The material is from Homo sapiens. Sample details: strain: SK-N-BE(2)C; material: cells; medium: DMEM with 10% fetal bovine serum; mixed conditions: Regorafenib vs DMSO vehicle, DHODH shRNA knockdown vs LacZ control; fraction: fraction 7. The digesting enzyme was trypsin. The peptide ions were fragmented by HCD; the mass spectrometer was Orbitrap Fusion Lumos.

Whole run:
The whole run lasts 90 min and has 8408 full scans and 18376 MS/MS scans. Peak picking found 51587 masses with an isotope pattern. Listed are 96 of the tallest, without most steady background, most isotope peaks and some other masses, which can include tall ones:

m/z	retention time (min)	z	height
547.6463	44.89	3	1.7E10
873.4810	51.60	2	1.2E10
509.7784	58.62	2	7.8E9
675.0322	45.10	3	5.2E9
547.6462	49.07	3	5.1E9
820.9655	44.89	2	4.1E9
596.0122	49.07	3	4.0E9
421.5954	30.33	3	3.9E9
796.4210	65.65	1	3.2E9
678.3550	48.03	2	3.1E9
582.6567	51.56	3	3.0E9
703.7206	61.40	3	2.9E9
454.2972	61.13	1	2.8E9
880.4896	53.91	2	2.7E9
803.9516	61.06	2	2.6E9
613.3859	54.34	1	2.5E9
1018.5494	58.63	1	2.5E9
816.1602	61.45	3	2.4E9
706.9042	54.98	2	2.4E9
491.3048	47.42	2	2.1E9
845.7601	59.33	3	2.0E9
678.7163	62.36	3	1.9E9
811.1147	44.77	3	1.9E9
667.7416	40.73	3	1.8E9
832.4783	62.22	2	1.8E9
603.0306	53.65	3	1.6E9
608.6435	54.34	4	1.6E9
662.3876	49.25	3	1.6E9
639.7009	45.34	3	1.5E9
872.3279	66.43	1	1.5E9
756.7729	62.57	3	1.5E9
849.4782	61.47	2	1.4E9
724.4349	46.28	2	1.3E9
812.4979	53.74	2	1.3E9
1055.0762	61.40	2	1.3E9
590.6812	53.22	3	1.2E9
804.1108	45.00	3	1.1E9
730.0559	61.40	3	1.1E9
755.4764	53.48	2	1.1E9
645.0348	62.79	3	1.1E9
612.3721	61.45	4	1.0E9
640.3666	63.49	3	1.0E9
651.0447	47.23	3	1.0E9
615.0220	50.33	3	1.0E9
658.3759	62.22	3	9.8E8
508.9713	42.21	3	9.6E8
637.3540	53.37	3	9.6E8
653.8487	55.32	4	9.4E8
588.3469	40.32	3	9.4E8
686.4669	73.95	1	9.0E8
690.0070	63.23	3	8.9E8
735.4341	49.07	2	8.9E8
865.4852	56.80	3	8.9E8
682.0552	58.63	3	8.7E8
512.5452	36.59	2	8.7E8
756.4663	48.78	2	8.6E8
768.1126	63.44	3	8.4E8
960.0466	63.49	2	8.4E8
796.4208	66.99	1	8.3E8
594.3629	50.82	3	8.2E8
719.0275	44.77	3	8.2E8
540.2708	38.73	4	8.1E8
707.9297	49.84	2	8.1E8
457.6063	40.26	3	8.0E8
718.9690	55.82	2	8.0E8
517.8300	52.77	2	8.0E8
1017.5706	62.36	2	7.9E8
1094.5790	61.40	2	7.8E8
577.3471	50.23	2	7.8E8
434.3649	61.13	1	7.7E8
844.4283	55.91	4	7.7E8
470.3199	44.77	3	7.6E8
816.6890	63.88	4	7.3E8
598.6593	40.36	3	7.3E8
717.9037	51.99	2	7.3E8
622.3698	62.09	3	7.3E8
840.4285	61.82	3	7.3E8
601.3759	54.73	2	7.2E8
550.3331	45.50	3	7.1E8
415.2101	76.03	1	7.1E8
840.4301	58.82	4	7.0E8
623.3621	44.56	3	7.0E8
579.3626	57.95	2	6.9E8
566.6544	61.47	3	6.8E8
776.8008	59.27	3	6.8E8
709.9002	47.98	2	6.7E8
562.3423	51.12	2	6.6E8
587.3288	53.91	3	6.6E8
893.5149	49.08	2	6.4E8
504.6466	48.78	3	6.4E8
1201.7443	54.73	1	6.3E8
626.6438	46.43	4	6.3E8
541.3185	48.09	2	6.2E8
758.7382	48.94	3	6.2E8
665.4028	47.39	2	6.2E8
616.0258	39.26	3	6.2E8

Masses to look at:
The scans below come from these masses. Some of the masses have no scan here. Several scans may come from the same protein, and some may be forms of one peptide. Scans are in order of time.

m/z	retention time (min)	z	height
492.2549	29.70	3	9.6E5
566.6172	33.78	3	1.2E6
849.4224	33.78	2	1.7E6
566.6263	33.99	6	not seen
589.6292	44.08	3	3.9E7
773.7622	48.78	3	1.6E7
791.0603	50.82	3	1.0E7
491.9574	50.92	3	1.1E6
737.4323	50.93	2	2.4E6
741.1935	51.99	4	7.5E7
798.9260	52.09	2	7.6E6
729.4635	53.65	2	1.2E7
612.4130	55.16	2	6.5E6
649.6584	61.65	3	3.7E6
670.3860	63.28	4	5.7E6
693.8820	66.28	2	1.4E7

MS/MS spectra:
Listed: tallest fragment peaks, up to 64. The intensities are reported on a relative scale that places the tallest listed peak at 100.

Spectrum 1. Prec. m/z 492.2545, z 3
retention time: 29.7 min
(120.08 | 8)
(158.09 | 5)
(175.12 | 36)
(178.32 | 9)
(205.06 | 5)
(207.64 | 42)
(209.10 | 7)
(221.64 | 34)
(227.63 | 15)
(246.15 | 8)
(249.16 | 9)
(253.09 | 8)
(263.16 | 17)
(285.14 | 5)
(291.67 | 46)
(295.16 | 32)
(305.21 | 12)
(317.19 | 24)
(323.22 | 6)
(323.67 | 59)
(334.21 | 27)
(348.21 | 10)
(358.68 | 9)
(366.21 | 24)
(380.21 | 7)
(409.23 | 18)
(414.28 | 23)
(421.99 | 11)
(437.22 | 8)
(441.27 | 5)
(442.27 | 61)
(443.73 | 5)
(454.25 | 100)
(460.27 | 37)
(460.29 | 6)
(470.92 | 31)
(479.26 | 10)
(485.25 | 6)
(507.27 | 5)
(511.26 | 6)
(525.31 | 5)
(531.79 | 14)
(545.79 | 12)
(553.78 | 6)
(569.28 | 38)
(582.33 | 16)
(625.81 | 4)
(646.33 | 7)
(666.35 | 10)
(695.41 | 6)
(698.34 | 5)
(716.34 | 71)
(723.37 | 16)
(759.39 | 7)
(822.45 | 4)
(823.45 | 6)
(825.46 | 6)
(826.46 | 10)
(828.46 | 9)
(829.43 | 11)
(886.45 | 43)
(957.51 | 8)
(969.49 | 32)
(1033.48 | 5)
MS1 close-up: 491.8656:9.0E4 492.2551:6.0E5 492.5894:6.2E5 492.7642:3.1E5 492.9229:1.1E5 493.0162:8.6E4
Annotation: y1 175.12, y2 246.15, y3 317.19, y4 454.25, y4++ 227.63, y5 569.28, y5++ 285.14, y6 716.34, y6++ 358.68, y7 829.43, y8 886.45, y8++ 443.73, y9 1033.48, b1 442.27, b1++ 221.64, b2++ 295.16, b3 646.33, b3++ 323.67, b4++ 380.21, b6++ 511.26, y1-NH3 158.09, y4-NH3 437.22, y6-H2O 698.34, y9-CH4SO 969.49, b2-CH4SO 525.31, b3-CH4SO 582.33, b4-CH4SO 695.41, b6-CH4SO 957.51, a1 414.28, parent-CH4SO+++ 470.92, internal M(ox)G 205.06, internal HA 209.10, internal DH 253.09, immonium F 120.08, cleaved tag 305.21
Matches: {"(tmtpro)-HM(ox)GLFDHAAR": "99%"}

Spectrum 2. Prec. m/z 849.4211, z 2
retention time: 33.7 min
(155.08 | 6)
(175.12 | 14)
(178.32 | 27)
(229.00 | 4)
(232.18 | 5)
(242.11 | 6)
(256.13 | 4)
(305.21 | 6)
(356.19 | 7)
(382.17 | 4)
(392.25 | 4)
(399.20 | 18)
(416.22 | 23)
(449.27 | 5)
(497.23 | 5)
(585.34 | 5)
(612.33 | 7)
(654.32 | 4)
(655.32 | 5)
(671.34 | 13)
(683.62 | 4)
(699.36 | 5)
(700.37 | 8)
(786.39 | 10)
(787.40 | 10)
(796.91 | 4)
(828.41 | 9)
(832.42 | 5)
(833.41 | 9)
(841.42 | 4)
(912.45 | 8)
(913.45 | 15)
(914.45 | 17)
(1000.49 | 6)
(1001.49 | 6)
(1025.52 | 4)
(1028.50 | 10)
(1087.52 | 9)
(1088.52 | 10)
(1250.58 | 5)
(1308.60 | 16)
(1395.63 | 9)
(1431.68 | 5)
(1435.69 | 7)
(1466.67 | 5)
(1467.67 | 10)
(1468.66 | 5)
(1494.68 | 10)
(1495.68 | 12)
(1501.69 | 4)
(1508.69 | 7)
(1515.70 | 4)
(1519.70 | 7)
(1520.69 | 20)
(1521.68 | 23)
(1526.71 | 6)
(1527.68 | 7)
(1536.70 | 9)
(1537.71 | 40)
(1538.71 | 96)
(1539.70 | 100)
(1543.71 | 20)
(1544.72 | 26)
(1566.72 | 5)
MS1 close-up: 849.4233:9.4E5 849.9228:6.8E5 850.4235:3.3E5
Annotation: y1 175.12, y4 416.22, y7 671.34, y10 912.45, b1 392.25, b2 449.27, b3 612.33, b4 699.36, b5 786.39, y4-NH3 399.20, y7-NH3 654.32, cleaved tag 305.21, b5 M+1 787.40
Matches: {"(tmtpro)-SGYSSPGSPGTPGSR": "90%"}

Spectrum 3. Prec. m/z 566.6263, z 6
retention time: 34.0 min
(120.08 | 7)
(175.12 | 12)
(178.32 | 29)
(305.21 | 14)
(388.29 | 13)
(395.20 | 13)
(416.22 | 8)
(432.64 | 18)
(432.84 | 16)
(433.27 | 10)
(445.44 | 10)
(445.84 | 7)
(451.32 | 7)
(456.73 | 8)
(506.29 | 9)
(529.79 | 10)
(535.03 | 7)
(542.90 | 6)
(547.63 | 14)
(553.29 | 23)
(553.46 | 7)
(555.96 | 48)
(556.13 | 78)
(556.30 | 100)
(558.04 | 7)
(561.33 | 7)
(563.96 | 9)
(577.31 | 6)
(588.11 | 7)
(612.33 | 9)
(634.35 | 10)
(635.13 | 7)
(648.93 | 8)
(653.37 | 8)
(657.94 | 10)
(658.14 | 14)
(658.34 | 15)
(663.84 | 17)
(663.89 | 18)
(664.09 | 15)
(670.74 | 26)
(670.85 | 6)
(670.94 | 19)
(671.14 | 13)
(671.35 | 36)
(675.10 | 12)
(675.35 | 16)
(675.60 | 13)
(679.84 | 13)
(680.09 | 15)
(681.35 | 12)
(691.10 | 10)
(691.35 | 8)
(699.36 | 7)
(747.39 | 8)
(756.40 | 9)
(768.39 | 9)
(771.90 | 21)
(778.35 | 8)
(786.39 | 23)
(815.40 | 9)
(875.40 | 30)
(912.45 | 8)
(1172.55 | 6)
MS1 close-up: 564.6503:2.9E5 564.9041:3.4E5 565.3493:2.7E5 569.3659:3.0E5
Relative to scan 2, this peptide measures about 1696.89 Da heavier. Recurring here: that scan's y1, y4, y7 and y10.
Annotation: y1 175.12, y4 416.22, y7 671.35, y9 815.40, y10 912.45, y10++ 456.73, cleaved tag 305.21
Matches: {"(tmtpro)-TPPSSGEPPK(tmtpro)SGDRSGYSSPGSPGTPGSR": "60%", "something unlisted": "40%"}

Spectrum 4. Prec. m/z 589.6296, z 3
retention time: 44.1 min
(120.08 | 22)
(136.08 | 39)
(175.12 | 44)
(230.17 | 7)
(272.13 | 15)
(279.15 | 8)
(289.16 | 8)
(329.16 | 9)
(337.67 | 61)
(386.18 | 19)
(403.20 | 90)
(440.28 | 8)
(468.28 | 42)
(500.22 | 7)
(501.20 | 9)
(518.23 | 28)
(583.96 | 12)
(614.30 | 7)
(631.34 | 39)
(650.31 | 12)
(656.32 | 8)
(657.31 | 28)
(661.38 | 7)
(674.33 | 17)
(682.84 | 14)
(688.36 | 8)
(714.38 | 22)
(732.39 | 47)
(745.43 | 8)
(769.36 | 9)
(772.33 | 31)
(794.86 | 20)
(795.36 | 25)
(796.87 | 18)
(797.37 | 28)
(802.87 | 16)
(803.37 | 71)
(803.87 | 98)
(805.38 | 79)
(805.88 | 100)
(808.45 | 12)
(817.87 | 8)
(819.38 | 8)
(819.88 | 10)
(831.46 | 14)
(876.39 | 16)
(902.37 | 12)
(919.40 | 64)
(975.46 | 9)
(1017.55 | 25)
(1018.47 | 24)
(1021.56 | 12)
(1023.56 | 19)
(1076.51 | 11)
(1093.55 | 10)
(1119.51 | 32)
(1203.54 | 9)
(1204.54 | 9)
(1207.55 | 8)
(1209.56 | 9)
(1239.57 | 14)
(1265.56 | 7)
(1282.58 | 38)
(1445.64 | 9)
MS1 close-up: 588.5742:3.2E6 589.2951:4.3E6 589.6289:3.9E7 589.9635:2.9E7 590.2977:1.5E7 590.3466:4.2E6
Annotation: y1 175.12, y2 289.16, y3 403.20, y4 518.23, y5 674.33, y5++ 337.67, y10++ 650.31, b1 468.28, b2 631.34, b3 732.39, b4 831.46, b6 1093.55, b8++ 682.84, y2-NH3 272.13, y3-NH3 386.18, y4-H2O 500.22, y4-NH3 501.20, y5-H2O 656.32, y5-NH3 657.31, y5-NH3++ 329.16, y6-NH3 772.33, y7-NH3 919.40, y8-NH3 1018.47, y9-NH3 1119.51, y10-NH3 1282.58, b3-H2O 714.38, a1 440.28, parent-NH3+++ 583.96, immonium F 120.08, immonium Y 136.08
Matches: {"(tmtpro)-YYTVFDRDNNR": "99%"}

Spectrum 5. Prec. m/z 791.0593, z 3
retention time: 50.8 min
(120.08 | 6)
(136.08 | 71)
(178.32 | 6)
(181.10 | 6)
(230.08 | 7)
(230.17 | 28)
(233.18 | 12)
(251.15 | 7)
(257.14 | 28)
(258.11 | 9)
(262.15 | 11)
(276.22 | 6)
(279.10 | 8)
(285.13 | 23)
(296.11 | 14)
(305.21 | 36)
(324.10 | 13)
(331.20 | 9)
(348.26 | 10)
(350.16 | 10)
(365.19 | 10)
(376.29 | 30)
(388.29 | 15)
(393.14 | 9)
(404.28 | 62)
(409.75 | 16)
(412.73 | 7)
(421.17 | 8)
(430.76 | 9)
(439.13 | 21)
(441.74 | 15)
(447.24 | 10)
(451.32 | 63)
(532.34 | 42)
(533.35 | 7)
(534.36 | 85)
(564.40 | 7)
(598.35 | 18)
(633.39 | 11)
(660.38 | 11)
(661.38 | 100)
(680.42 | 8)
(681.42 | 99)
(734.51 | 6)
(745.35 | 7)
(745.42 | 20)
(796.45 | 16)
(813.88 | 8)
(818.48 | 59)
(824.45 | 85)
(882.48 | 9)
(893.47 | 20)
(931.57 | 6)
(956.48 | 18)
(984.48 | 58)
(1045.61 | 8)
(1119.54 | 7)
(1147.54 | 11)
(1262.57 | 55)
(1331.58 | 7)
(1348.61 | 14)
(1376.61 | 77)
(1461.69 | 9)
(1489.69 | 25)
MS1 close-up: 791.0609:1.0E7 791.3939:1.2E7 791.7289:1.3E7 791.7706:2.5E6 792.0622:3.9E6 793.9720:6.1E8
Annotation: y1 451.32, y2 598.35, y3 745.42, y4 882.48, y4++ 441.74, b1 404.28, b2 532.34, b3 661.38, b4 824.45, b5 984.48, b6 1147.54, b7 1262.57, b8 1376.61, b9 1489.69, b10++ 813.88, y2-CH4SO 534.36, y3-CH4SO 681.42, y4-CH4SO 818.48, y4-CH4SO++ 409.75, y5-CH4SO 931.57, y6-CH4SO 1045.61, a1 376.29, a3 633.39, a4 796.45, a5 956.48, a6 1119.54, a8 1348.61, a9 1461.69, internal DN 230.08, internal IH 251.15, internal HF-CO 257.14, internal QE 258.11, internal YD 279.10, internal HF 285.13, internal YC(cam)-CO 296.11, internal YC(cam) 324.10, internal NIH 365.19, internal YDN 393.14, internal QEY 421.17, internal C(cam)YD 439.13, immonium F 120.08, immonium Y 136.08, cleaved tag 305.21
Matches: {"(tmtpro)-VQEYC(cam)YDNIHFM(ox)K(tmtpro)": "99%"}

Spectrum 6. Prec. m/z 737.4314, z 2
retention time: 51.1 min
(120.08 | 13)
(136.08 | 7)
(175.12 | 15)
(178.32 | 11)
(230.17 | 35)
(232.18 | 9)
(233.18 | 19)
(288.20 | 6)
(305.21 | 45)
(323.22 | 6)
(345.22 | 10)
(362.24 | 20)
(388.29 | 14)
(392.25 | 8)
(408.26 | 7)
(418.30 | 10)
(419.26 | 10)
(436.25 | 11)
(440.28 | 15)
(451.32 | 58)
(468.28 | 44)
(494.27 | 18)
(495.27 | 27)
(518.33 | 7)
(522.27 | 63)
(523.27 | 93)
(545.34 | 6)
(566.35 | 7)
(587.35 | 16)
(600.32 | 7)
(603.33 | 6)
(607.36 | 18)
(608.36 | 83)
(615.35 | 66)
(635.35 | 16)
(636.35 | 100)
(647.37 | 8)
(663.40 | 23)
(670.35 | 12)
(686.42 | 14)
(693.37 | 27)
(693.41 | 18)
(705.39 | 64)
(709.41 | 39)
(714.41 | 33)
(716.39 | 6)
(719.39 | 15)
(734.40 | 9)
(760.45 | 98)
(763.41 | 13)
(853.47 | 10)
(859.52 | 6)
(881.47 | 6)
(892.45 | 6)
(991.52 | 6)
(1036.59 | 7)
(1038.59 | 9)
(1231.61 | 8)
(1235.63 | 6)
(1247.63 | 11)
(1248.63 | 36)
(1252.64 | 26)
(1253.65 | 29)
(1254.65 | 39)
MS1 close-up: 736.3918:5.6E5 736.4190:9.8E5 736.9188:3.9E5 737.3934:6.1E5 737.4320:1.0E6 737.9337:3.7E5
Annotation: y1 451.32, y2 566.35, y3 663.40, y4 760.45, y5 859.52, b1 468.28, b2 615.35, b3 714.41, a1 440.28, a2 587.35, a3 686.42, immonium F 120.08, immonium Y 136.08, cleaved tag 305.21
Matches: {"(tmtpro)-YFVPPDK(tmtpro)": "99%"}

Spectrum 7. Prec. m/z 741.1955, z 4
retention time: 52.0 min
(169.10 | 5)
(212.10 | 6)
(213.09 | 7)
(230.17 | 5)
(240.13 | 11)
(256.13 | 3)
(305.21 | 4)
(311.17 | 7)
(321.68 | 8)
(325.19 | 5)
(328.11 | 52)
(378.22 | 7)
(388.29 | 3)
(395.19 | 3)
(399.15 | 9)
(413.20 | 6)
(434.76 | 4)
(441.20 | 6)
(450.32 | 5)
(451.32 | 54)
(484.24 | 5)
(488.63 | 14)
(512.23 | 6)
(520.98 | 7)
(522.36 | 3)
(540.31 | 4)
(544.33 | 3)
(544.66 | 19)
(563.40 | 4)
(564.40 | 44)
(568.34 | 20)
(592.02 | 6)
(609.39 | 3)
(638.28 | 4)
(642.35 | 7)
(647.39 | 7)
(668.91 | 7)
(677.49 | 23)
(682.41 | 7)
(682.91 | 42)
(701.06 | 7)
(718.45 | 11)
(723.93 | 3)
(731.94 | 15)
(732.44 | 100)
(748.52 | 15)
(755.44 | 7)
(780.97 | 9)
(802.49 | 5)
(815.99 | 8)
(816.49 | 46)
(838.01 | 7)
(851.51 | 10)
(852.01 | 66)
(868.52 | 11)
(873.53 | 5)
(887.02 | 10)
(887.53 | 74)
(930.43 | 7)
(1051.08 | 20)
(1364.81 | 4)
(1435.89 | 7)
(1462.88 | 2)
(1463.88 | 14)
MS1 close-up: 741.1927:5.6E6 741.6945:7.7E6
Annotation: y1 451.32, y2 564.40, y3 677.49, y4 748.52, b6++ 647.39, b7 1364.81, b7++ 682.91, b8 1463.88, b8++ 732.44, b8+++ 488.63, b9++ 780.97, b9+++ 520.98, b10++ 816.49, b10+++ 544.66, b11++ 852.01, b11+++ 568.34, b12++ 887.53, b12+++ 592.02, b15++ 1051.08, b15+++ 701.06, b8-NH3++ 723.93, a8 1435.89, internal PA 169.10, internal PD 213.09, internal PAA 240.13, internal PAAA 311.17, internal PDD 328.11, internal APDD 399.15, internal PDDL 441.20, internal PDDLA 512.23, cleaved tag 305.21
Matches: {"(tmtpro)-K(tmtpro)REEAAAVPAAAPDDLALLK(tmtpro)": "99%"}

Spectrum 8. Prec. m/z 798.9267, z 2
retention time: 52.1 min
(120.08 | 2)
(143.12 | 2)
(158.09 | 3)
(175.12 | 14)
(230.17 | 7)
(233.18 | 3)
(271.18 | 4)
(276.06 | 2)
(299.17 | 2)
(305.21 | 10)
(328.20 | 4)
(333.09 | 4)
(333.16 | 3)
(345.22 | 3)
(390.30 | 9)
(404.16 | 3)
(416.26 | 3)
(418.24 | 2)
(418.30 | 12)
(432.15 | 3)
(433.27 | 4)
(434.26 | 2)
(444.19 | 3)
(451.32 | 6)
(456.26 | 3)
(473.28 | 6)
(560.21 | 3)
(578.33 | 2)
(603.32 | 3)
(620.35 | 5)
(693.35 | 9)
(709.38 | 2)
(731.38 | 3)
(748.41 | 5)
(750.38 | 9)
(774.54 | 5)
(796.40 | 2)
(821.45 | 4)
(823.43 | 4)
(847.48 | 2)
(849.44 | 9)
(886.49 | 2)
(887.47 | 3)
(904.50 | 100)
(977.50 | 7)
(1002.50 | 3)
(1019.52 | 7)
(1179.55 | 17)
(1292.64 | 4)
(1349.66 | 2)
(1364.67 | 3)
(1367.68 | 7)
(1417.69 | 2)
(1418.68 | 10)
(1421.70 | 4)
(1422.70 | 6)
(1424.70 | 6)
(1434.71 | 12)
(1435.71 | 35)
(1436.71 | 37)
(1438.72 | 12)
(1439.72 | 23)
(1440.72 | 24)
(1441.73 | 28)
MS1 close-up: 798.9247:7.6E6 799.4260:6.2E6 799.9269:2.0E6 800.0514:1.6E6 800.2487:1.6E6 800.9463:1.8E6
Annotation: y1 175.12, y3 345.22, y4 416.26, y5 473.28, y6 620.35, y7 748.41, y8 847.48, y9 904.50, y10 1019.52, y11 1179.55, b1 418.30, b2 578.33, b3 693.35, b4 750.38, b5 849.44, b6 977.50, y1-NH3 158.09, y2-NH3 271.18, y3-NH3 328.20, y5-NH3 456.26, y6-NH3 603.32, y7-NH3 731.38, y9-NH3 887.47, y10-NH3 1002.50, a1 390.30, a5 821.45, internal C(cam)D 276.06, internal GAGI 299.17, internal C(cam)DG 333.09, internal QFG 333.16, internal C(cam)DGV 432.15, immonium F 120.08, cleaved tag 305.21
Matches: {"(tmtpro)-IC(cam)DGVQFGAGIR": "99%"}

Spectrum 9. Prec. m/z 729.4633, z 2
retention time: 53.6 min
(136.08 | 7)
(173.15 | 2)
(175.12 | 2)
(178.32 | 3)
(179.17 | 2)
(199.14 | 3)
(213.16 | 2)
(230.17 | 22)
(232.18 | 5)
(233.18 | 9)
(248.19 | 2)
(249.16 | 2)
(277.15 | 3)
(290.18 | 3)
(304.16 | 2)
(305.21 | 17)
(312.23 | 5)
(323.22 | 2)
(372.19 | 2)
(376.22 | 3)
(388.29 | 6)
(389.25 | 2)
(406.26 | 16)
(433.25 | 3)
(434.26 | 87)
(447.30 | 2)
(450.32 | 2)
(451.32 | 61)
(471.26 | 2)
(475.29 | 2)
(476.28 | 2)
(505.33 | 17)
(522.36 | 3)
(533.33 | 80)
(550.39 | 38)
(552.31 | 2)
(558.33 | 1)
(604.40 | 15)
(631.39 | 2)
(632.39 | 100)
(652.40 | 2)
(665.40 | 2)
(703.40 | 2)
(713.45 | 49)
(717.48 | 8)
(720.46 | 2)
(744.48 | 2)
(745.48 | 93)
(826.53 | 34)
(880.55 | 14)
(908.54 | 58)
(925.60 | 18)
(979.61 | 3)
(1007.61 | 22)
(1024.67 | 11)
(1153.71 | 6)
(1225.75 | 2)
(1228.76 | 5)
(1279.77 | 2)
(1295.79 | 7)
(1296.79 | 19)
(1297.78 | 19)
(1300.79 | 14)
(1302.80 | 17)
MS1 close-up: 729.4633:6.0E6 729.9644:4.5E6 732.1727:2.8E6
Annotation: y1 451.32, y2 550.39, y3 713.45, y4 826.53, y5 925.60, y6 1024.67, b1 434.26, b2 533.33, b3 632.39, b4 745.48, b5 908.54, b6 1007.61, a1 406.26, a2 505.33, a3 604.40, a4 717.48, a5 880.55, a6 979.61, parent-H2O++ 720.46, internal VV 199.14, internal VL 213.16, internal LY-CO 249.16, internal LY 277.15, internal VVL 312.23, internal VLY 376.22, internal VVLY 475.29, immonium Y 136.08, cleaved tag 305.21
Matches: {"(tmtpro)-EVVLYVK(tmtpro)": "99%"}

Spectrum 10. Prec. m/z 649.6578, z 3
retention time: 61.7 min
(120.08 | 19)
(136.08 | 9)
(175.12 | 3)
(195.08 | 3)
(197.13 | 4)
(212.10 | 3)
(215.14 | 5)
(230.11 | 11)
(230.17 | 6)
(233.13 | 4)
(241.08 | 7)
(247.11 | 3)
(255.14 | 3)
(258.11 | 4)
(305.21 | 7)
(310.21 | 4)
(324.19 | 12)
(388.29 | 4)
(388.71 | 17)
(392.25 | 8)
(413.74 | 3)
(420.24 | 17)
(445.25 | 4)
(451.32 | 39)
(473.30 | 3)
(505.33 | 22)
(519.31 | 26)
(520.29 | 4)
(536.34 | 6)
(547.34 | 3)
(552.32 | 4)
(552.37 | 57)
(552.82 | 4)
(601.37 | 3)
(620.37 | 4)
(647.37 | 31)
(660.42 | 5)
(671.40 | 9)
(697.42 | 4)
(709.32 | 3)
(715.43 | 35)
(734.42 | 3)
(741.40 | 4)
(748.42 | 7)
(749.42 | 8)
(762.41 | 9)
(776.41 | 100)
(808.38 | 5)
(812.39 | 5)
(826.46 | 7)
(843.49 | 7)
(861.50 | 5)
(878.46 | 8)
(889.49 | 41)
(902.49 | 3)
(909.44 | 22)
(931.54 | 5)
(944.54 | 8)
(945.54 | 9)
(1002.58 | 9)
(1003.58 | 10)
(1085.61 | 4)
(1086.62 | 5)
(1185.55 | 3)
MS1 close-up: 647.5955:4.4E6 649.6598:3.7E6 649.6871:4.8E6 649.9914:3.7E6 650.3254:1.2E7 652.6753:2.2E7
Annotation: y1 175.12, y4 520.29, y6 812.39, y7 909.44, y9 1185.55, b1 392.25, b2 505.33, b4 762.41, y2-NH3 255.14, a4 734.42, immonium F 120.08, immonium Y 136.08, cleaved tag 305.21
Matches: {"(tmtpro)-SLPC(cam)FEPYEFTPR": "99%"}
Probable co-eluting peptide: (tmtpro)-DVQELLTQYTK(tmtpro)/3 at m/z 649.37, with y1 451.32, b2 519.31, y2 552.37, b3 647.37, y3 715.43, b4 776.41, y4 843.49, b5 889.49, y5 944.54, b6 1002.58

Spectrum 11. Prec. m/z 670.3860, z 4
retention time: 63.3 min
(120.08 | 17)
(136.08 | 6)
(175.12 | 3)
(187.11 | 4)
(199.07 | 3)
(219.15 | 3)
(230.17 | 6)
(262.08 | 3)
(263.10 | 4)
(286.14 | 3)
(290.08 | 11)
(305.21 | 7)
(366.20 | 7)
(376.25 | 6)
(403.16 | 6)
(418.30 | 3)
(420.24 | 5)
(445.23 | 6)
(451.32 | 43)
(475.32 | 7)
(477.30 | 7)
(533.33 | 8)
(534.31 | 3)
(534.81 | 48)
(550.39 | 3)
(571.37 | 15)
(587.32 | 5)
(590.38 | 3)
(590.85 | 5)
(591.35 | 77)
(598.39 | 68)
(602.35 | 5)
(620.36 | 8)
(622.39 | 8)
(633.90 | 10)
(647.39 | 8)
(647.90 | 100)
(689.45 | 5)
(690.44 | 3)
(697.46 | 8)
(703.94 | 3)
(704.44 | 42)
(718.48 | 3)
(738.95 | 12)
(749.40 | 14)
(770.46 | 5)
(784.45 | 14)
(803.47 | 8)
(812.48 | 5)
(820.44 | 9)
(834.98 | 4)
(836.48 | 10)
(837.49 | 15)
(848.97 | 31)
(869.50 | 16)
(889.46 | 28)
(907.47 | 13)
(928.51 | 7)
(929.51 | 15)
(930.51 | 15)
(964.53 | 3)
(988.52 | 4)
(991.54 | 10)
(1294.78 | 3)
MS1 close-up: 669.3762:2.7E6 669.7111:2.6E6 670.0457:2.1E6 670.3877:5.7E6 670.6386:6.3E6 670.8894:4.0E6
Annotation: y1 451.32, y2 598.39, y3 697.46, y4 812.48, y5 869.50, b3++ 477.30, b4++ 534.81, b5++ 591.35, b6 1294.78, b6++ 647.90, b7++ 704.44, b8++ 784.45, b9++ 848.97, b12++ 991.54, internal C(cam)E-CO 262.08, internal IGD 286.14, internal C(cam)E 290.08, internal IC(cam)E 403.16, immonium F 120.08, cleaved tag 305.21
Matches: {"(tmtpro)-TK(tmtpro)DDIIIC(cam)EIGDVFK(tmtpro)": "99%"}

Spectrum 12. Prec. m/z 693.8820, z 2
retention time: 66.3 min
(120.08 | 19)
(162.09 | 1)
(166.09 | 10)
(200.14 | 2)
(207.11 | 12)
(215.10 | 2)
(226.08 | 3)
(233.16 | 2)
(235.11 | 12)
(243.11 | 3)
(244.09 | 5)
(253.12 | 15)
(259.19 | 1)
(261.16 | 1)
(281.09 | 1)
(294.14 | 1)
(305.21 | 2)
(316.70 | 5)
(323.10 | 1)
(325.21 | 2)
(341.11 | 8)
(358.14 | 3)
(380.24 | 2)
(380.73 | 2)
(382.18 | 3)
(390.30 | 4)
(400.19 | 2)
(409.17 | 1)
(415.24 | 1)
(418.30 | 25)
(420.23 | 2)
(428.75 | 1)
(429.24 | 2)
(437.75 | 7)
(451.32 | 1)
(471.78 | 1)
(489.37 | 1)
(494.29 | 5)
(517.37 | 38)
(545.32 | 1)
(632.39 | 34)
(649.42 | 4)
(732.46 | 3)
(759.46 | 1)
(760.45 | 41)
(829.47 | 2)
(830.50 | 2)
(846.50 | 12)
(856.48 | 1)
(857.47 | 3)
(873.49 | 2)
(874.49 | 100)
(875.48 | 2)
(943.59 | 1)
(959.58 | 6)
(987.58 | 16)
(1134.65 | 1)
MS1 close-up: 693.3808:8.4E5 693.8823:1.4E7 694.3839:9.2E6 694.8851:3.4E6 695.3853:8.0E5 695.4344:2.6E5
Annotation: y1 166.09, y2 253.12, y3 400.19, b1 418.30, b2 517.37, b3 632.39, b4 760.45, b5 874.49, b6 987.58, b7 1134.65, y2-H2O 235.11, y3-H2O 382.18, b5-H2O 856.48, b5-NH3 857.47, a1 390.30, a2 489.37, a4 732.46, a5 846.50, a6 959.58, internal VD 215.10, internal IF-CO 233.16, internal QN 243.11, internal DQ 244.09, internal IF 261.16, internal DQN 358.14, immonium F 120.08, cleaved tag 305.21
Matches: {"(tmtpro)-LVDQNIFSF": "99%"}

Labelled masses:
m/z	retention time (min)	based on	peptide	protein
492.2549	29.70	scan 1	(tmtpro)-HM(ox)GLFDHAAR	IDH3A
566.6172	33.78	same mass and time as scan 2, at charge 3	(tmtpro)-SGYSSPGSPGTPGSR	MAPT
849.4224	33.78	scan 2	(tmtpro)-SGYSSPGSPGTPGSR	MAPT
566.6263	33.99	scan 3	(tmtpro)-TPPSSGEPPK(tmtpro)SGDRSGYSSPGSPGTPGSR (uncertain)	MAPT, if the peptide is right
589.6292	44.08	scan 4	(tmtpro)-YYTVFDRDNNR	CTSD
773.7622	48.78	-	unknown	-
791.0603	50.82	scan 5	(tmtpro)-VQEYC(cam)YDNIHFM(ox)K(tmtpro)	BZW2
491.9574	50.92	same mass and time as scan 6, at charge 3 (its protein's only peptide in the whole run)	(tmtpro)-YFVPPDK(tmtpro)	PDPR (rests on one peptide)
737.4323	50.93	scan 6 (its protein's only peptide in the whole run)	(tmtpro)-YFVPPDK(tmtpro)	PDPR (rests on one peptide)
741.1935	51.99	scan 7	(tmtpro)-K(tmtpro)REEAAAVPAAAPDDLALLK(tmtpro)	MTDH
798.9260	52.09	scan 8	(tmtpro)-IC(cam)DGVQFGAGIR	SAMM50
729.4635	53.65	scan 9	(tmtpro)-EVVLYVK(tmtpro)	BZW2
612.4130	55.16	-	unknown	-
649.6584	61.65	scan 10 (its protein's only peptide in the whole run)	(tmtpro)-SLPC(cam)FEPYEFTPR	POLR1A (rests on one peptide)
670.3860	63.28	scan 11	(tmtpro)-TK(tmtpro)DDIIIC(cam)EIGDVFK(tmtpro)	SAMM50
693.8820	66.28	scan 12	(tmtpro)-LVDQNIFSF	CTSD

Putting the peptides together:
- Scans 4 and 12: 2 peptides of Cathepsin D (CTSD, P07339). These scans cover residues 223-231 and 393-403 of its 412 residues.
- Scans 5 and 9: 2 peptides of eIF5-mimic protein 1 (BZW2, Q9Y6E2). These scans cover residues 274-280 and 346-358 of its 419 residues.
- Scans 8 and 11: 2 peptides of Sorting and assembly machinery component 50 homolog (SAMM50, Q9Y512). These scans cover residues 58-72 and 456-467 of its 469 residues.